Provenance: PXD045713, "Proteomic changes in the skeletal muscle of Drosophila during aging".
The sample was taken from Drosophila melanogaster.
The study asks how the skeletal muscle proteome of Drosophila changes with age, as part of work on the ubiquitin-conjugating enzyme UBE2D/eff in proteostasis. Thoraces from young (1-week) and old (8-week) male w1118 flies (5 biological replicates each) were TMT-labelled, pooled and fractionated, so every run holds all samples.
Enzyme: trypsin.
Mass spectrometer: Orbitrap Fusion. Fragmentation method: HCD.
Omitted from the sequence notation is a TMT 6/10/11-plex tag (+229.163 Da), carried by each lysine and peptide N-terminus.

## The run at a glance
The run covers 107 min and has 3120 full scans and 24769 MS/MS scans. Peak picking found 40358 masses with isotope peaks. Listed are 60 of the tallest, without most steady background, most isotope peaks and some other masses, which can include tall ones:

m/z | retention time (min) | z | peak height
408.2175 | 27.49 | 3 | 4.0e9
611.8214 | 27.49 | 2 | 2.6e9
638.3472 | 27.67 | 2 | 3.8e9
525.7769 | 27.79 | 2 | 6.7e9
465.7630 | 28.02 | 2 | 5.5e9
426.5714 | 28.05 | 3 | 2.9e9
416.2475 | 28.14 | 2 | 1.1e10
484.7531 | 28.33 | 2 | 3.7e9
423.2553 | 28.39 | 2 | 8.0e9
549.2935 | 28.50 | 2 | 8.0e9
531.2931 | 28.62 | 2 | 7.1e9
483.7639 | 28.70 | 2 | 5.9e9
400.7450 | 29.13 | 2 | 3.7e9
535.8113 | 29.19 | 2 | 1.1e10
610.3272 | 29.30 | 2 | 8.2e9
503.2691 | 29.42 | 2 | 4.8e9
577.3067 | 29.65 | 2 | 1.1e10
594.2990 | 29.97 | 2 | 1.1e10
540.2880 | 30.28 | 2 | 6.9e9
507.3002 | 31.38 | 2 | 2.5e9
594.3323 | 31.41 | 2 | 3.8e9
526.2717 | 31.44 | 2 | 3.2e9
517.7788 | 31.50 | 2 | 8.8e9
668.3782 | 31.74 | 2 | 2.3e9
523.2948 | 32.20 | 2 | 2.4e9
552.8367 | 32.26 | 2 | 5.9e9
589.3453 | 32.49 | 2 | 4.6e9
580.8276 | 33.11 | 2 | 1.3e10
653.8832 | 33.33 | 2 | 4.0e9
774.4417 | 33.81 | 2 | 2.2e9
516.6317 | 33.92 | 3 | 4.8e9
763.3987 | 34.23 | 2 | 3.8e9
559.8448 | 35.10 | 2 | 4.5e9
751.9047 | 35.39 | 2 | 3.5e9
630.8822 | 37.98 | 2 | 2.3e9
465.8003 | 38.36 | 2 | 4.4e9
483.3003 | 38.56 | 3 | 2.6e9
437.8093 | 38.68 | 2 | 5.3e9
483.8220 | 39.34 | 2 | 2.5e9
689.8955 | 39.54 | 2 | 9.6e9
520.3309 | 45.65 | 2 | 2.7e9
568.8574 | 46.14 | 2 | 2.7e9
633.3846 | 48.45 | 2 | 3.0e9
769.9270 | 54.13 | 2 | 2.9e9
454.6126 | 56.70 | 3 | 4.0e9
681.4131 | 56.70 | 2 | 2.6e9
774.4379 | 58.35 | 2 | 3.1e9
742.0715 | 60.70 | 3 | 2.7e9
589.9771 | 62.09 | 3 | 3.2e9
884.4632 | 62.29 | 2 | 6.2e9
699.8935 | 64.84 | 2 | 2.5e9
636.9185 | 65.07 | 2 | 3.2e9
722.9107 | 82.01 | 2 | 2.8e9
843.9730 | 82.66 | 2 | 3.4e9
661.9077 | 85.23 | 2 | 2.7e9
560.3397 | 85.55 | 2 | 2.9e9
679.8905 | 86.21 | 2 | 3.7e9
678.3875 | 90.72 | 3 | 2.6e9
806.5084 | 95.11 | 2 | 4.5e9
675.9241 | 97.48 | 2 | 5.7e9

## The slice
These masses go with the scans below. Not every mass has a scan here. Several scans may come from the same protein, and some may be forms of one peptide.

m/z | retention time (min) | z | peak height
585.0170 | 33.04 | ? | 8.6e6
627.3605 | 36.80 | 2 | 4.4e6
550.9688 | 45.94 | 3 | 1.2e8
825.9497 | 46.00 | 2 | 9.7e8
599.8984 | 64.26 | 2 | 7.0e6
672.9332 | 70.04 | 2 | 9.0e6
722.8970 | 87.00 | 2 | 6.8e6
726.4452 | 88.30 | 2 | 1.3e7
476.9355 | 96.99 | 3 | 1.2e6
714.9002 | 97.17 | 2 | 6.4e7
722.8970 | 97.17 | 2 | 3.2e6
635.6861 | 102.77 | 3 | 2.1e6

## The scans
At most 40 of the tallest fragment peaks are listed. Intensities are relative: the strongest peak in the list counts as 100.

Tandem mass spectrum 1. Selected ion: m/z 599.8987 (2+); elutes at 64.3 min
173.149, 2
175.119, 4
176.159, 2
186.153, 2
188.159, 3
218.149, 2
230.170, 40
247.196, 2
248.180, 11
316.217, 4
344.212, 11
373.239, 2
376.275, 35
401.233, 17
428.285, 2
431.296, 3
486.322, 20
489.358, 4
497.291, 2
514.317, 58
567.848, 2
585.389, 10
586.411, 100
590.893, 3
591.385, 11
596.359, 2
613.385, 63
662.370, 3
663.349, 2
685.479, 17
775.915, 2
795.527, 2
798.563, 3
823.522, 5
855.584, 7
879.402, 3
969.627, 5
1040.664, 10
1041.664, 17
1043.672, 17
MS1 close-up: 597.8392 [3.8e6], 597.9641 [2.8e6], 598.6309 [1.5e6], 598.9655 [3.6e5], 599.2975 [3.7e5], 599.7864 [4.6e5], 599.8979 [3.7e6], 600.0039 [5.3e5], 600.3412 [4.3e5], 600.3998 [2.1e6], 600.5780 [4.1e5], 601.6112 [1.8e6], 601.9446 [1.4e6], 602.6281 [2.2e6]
Marked peaks:
376.28: y1
489.36: y2
586.41: y3
685.48: y4
798.56: y5
855.58: y6
344.21: b1
401.23: b2
514.32: b3
613.39: b4
823.52: b6
497.29: b3-NH3
596.36: b4-NH3
316.22: a1
373.24: a2
486.32: a3
585.39: a4
795.53: a6
590.89: parent-H2O^2+
591.39: parent-NH3^2+
230.17: tag ion
Suggested sequence: NGLVPIK (confidence 99%)
Source protein: Transcription initiation factor IIA subunit 1 (TfIIA-L, P52654)

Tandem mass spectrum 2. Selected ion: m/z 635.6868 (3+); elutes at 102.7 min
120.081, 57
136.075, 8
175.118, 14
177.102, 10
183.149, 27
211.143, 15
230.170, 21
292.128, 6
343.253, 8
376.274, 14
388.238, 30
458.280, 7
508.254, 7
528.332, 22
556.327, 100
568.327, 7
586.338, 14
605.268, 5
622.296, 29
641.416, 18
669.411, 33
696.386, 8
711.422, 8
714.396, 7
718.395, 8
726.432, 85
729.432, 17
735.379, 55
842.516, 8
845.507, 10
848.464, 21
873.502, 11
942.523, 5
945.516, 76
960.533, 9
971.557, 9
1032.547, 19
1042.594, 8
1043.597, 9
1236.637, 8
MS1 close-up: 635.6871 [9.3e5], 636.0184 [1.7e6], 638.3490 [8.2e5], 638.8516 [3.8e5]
Marked peaks:
175.12: y1
508.25: y4
622.30: y5
735.38: y6
848.46: y7
945.52: y8
1032.55: y9
1236.64: y11
388.24: b2
556.33: b4
669.41: b5
726.43: b6
873.50: b7
960.53: b8
605.27: y5-NH3
942.52: b8-H2O
528.33: a4
641.42: a5
845.51: a7
183.15: internal-PI-CO
211.14: internal-PI
292.13: internal-GFS
120.08: imm. F
230.17: tag ion
Suggested sequence: GTPAIGFSPIINTTMR (confidence 99%)
Source protein: N-acyl-aliphatic-L-amino acid amidohydrolase (Dmel\CG6733, Q9VCQ9)

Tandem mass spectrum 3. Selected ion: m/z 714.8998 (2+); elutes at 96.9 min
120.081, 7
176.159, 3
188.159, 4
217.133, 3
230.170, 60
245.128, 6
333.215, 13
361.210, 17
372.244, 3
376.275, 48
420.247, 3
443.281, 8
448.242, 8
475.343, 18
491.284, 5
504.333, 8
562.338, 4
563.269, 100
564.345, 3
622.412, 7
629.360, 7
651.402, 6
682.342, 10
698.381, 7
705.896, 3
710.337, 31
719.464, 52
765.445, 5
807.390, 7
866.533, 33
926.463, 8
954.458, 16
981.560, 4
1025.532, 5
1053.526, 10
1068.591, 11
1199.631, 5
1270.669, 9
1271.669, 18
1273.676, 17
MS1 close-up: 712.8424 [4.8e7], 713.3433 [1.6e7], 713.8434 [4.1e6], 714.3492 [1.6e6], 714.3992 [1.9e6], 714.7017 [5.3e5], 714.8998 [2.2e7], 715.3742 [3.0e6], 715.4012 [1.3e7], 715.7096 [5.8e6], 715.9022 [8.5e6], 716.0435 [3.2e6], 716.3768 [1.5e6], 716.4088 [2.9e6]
Marked peaks:
376.28: y1
475.34: y2
622.41: y3
719.46: y4
866.53: y5
981.56: y6
491.28: y6^2+
1068.59: y7
361.21: b1
448.24: b2
563.27: b3
710.34: b4
807.39: b5
954.46: b6
1053.53: b7
333.22: a1
420.25: a2
682.34: a4
926.46: a6
1025.53: a7
705.90: parent-H2O^2+
217.13: internal-FP-CO
245.13: internal-FP
120.08: imm. F
230.17: tag ion
Suggested sequence: MSDFPFVK (confidence 99%)
Source protein: Vesicle-fusing ATPase 1 (comt, P46461)
Likely co-fragmented peptide: AAAWSIGSDGSFNFQK (3+, m/z 715.38): b2 372.24, b3 443.28, y2 504.33, b4 629.36, y3 651.40, y4 765.45

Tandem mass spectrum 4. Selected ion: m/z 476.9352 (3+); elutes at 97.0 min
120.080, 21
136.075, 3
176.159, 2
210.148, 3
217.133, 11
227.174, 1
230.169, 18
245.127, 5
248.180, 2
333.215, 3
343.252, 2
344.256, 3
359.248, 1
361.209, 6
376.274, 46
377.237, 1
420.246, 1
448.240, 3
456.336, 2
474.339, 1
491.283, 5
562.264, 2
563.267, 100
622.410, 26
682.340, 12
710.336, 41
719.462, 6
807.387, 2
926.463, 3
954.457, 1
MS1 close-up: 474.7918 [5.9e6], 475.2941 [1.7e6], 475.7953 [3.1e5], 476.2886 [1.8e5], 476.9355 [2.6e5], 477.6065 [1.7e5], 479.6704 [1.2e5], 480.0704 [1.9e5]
Same neutral mass as scan 3, in a different charge state and at about the same time. Recurring here: that scan's b3, b4, b5, b6, y1, y3, y4 and y6^2+.
Marked peaks:
376.27: y1
622.41: y3
719.46: y4
491.28: y6^2+
361.21: b1
448.24: b2
563.27: b3
710.34: b4
807.39: b5
954.46: b6
359.25: y1-NH3
333.22: a1
420.25: a2
682.34: a4
926.46: a6
217.13: internal-FP-CO
245.13: internal-FP
120.08: imm. F
230.17: tag ion
Suggested sequence: MSDFPFVK (confidence 99%)
Source protein: Vesicle-fusing ATPase 1 (comt, P46461)

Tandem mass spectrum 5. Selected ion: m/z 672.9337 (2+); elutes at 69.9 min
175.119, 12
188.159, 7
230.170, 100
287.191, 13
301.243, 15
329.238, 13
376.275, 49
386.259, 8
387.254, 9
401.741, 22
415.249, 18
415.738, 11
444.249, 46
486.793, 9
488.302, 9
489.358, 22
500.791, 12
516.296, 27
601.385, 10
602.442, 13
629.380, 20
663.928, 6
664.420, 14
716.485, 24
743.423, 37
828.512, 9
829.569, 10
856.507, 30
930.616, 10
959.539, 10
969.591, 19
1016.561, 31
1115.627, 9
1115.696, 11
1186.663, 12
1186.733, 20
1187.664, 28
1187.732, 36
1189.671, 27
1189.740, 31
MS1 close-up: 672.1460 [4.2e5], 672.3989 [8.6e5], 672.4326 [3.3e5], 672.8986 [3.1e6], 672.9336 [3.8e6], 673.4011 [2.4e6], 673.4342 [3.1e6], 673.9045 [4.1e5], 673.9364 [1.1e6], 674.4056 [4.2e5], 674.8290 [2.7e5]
Marked peaks:
376.28: y1
489.36: y2
602.44: y3
716.49: y4
829.57: y5
930.62: y6
287.19: b1
415.25: b2
516.30: b3
629.38: b4
743.42: b5
856.51: b6
969.59: b7
387.25: a2
488.30: a3
601.39: a4
828.51: a6
663.93: parent-H2O^2+
664.42: parent-NH3^2+
230.17: tag ion
Suggested sequence: GQTINLLK (confidence 99%)
Source protein: Phosphatidylinositol 4-kinase alpha (Pi4KIIIalpha, M9PDM4)

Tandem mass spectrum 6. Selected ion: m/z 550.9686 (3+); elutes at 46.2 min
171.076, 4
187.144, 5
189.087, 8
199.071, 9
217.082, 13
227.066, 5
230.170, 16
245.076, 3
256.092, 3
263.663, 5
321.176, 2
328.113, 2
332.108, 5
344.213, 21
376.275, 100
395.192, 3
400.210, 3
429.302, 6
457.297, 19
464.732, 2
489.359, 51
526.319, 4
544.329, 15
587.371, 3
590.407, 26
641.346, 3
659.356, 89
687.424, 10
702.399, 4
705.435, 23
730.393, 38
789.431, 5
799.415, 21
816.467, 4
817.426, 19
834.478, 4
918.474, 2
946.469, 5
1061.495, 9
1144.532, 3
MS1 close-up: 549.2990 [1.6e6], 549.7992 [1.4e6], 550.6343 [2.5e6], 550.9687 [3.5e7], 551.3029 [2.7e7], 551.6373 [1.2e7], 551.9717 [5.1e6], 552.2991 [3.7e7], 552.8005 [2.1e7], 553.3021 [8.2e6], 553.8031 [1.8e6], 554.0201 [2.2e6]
Marked peaks:
376.28: y1
489.36: y2
590.41: y3
705.44: y4
834.48: y5
344.21: b1
457.30: b2
544.33: b3
659.36: b4
730.39: b5
817.43: b6
946.47: b7
1061.50: b8
687.42: y4-H2O
816.47: y5-H2O
526.32: b3-H2O
641.35: b4-H2O
799.42: b6-H2O
1144.53: b9-H2O
429.30: a2
702.40: a5
789.43: a6
918.47: a7
189.09: internal-SE-CO
199.07: internal-SE-H2O
217.08: internal-SE
227.07: internal-ED-H2O
245.08: internal-ED
332.11: internal-SED
230.17: tag ion
Suggested sequence: NLSDASEDTLK (confidence 99%)
Source protein: a variant or close relative of Troponin I (wupA, P36188)

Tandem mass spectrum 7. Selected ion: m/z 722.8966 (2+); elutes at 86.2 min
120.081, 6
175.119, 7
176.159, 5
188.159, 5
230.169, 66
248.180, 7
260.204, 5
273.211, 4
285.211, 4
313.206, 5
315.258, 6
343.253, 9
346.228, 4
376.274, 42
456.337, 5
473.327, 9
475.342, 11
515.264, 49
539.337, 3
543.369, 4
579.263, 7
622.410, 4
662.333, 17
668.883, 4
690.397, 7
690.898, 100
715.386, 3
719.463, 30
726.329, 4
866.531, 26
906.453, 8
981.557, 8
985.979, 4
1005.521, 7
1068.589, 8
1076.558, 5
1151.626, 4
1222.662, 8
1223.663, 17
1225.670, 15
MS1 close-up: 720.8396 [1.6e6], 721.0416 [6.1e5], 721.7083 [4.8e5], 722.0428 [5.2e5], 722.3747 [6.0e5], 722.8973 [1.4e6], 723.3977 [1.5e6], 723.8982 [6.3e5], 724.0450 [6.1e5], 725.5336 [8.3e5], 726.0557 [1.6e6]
Relative to scan 3, the neutral mass is about 15.99 Da heavier. Shared peaks include scan 3's y1, y2, y3, y4, y5, y6 and y7. Moved by the same mass: that scan's b3 to 579.26, b4 to 726.33.
Marked peaks:
376.27: y1
475.34: y2
622.41: y3
719.46: y4
866.53: y5
981.56: y6
1068.59: y7
579.26: b3
726.33: b4
515.26: b3-CH4SO
662.33: b4-CH4SO
906.45: b6-CH4SO
1005.52: b7-CH4SO
690.90: parent-CH4SO^2+
120.08: imm. F
230.17: tag ion
Suggested sequence: M(ox)SDFPFVK (confidence 99%)
Source protein: Vesicle-fusing ATPase 1 (comt, P46461)

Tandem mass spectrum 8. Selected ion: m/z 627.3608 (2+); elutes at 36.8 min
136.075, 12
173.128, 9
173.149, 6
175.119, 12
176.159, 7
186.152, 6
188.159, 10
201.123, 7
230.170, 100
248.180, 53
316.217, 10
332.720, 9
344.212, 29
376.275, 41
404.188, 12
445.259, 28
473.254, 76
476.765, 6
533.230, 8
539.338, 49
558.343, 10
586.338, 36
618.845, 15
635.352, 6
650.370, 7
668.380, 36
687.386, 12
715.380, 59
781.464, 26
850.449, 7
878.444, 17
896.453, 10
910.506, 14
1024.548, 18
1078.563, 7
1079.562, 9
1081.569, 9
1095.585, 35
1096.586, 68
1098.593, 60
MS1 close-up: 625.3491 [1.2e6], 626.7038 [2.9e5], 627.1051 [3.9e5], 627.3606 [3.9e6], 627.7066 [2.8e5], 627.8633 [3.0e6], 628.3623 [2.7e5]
Marked peaks:
376.28: y1
539.34: y2
668.38: y3
781.46: y4
473.25: b3
586.34: b4
715.38: b5
878.44: b6
650.37: y3-H2O
445.26: a3
558.34: a4
687.39: a5
850.45: a6
618.85: parent-NH3^2+
136.08: imm. Y
230.17: tag ion
Suggested sequence: DAGLEYK (confidence 90%)
Source protein: RE40914p (Dmel\CG7071, Q8SXS0)

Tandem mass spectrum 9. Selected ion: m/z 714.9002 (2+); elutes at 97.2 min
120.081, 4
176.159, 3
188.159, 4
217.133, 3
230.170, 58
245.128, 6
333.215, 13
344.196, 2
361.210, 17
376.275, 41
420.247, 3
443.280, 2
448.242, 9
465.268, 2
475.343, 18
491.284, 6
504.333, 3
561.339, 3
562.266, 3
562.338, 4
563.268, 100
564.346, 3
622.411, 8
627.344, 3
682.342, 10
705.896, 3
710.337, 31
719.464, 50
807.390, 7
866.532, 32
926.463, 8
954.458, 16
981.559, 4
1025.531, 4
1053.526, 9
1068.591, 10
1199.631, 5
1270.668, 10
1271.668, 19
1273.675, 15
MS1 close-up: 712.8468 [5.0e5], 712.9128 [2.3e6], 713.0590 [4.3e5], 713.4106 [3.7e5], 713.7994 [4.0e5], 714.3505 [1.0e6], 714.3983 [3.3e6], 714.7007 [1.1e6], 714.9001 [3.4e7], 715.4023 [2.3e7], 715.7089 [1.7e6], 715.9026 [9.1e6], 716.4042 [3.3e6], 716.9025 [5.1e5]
Same precursor as scan 3 and at about the same time. The peaks in common include that scan's y1, y2, y3, y4, y5, y6, y6^2+ and y7.
Marked peaks:
376.28: y1
475.34: y2
622.41: y3
719.46: y4
866.53: y5
981.56: y6
491.28: y6^2+
1068.59: y7
361.21: b1
448.24: b2
563.27: b3
710.34: b4
807.39: b5
954.46: b6
1053.53: b7
333.22: a1
420.25: a2
682.34: a4
926.46: a6
1025.53: a7
705.90: parent-H2O^2+
217.13: internal-FP-CO
245.13: internal-FP
344.20: internal-PFV
120.08: imm. F
230.17: tag ion
Suggested sequence: MSDFPFVK (confidence 99%)
Source protein: Vesicle-fusing ATPase 1 (comt, P46461)

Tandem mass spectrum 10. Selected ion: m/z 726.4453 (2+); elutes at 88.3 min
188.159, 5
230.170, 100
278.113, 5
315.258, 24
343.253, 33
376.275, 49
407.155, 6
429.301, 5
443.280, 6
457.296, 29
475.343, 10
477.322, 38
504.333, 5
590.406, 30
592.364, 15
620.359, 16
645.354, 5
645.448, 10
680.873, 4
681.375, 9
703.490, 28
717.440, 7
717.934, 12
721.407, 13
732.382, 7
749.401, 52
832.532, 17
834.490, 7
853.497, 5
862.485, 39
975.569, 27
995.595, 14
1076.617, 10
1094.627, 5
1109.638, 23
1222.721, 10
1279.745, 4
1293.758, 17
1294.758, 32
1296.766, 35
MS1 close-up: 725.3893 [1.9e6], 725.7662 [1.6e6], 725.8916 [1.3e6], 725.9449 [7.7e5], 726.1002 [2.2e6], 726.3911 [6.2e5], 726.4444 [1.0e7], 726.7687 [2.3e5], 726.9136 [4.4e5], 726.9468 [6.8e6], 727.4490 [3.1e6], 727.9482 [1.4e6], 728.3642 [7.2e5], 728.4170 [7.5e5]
Marked peaks:
376.28: y1
477.32: y2
590.41: y3
703.49: y4
832.53: y5
995.60: y6
1109.64: y7
343.25: b1
457.30: b2
620.36: b3
749.40: b4
862.49: b5
975.57: b6
1076.62: b7
315.26: a1
429.30: a2
592.36: a3
721.41: a4
834.49: a5
717.44: parent-H2O^2+
717.93: parent-NH3^2+
278.11: internal-NY
407.16: internal-NYE
230.17: tag ion
Suggested sequence: LNYELLTK (confidence 99%)
Source protein: RE40914p (Dmel\CG7071, Q8SXS0)

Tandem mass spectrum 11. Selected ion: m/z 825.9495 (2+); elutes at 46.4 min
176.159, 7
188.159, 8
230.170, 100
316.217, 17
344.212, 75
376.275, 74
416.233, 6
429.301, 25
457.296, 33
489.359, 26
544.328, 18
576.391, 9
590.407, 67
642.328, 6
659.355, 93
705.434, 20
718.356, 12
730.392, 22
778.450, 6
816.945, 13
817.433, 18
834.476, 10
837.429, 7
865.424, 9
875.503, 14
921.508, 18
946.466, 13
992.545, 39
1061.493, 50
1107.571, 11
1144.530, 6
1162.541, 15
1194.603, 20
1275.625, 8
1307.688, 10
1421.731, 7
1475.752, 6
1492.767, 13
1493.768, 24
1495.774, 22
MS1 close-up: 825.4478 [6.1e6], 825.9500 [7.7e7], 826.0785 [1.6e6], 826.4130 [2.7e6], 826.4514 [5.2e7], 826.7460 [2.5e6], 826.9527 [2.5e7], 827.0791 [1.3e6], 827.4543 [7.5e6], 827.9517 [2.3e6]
The same neutral mass as scan 6, at another charge and at about the same time. The peaks in common include scan 6's b5, b7, b8, y1, y2, y3, y4 and y5.
Marked peaks:
376.28: y1
489.36: y2
590.41: y3
705.43: y4
834.48: y5
921.51: y6
992.55: y7
1107.57: y8
1194.60: y9
1307.69: y10
344.21: b1
457.30: b2
544.33: b3
659.36: b4
730.39: b5
946.47: b7
1061.49: b8
1162.54: b9
1275.63: b10
642.33: b4-NH3
1144.53: b9-H2O
316.22: a1
429.30: a2
816.95: parent-H2O^2+
230.17: tag ion
Suggested sequence: NLSDASEDTLK (confidence 99%)
Source protein: a variant or close relative of Troponin I (wupA, P36188)

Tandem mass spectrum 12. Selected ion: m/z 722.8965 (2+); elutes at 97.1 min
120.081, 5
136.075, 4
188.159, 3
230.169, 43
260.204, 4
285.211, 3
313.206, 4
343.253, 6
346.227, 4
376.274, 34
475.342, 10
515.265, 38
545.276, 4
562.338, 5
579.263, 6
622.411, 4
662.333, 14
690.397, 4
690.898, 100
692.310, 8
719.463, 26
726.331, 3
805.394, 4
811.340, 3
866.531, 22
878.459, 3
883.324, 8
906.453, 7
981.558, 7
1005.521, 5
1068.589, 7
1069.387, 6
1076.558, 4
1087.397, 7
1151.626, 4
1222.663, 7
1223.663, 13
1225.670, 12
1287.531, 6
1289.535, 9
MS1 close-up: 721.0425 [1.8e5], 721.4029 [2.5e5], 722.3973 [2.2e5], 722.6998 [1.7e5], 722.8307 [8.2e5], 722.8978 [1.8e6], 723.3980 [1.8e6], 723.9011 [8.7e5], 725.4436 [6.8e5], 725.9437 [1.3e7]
Same precursor as scan 7, but 11 min later. Shared peaks include scan 7's b4, y1, y2, y3, y4, y5, y6 and y7.
Marked peaks:
376.27: y1
475.34: y2
622.41: y3
719.46: y4
866.53: y5
981.56: y6
1068.59: y7
579.26: b3
726.33: b4
515.27: b3-CH4SO
662.33: b4-CH4SO
906.45: b6-CH4SO
1005.52: b7-CH4SO
690.90: parent-CH4SO^2+
120.08: imm. F
230.17: tag ion
Suggested sequence: M(ox)SDFPFVK (confidence 99%)
Source protein: Vesicle-fusing ATPase 1 (comt, P46461)

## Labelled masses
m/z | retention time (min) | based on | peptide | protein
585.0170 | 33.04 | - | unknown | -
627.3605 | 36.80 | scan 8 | DAGLEYK | RE40914p (Q8SXS0)
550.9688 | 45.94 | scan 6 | NLSDASEDTLK | a variant or close relative of wupA
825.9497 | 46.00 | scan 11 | NLSDASEDTLK | a variant or close relative of wupA
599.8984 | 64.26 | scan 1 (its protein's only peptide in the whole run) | NGLVPIK | TfIIA-L (rests on one peptide)
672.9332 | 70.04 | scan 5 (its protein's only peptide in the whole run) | GQTINLLK | Pi4KIIIalpha (rests on one peptide)
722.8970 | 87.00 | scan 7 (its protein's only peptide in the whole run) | M(ox)SDFPFVK | comt (rests on one peptide)
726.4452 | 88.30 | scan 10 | LNYELLTK | RE40914p (Q8SXS0)
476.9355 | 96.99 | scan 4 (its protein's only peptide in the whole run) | MSDFPFVK | comt (rests on one peptide)
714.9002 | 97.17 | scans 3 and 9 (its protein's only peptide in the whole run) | MSDFPFVK | comt (rests on one peptide)
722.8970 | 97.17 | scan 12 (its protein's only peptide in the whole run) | M(ox)SDFPFVK | comt (rests on one peptide)
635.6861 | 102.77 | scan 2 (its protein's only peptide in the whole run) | GTPAIGFSPIINTTMR | N-acyl-aliphatic-L-amino acid amidohydrolase (Q9VCQ9) (rests on one peptide)

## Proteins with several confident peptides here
- Scans 8 and 10: 2 peptides of RE40914p (Dmel\CG7071, Q8SXS0). These scans cover residues 57-63 and 67-74 of its 302 residues.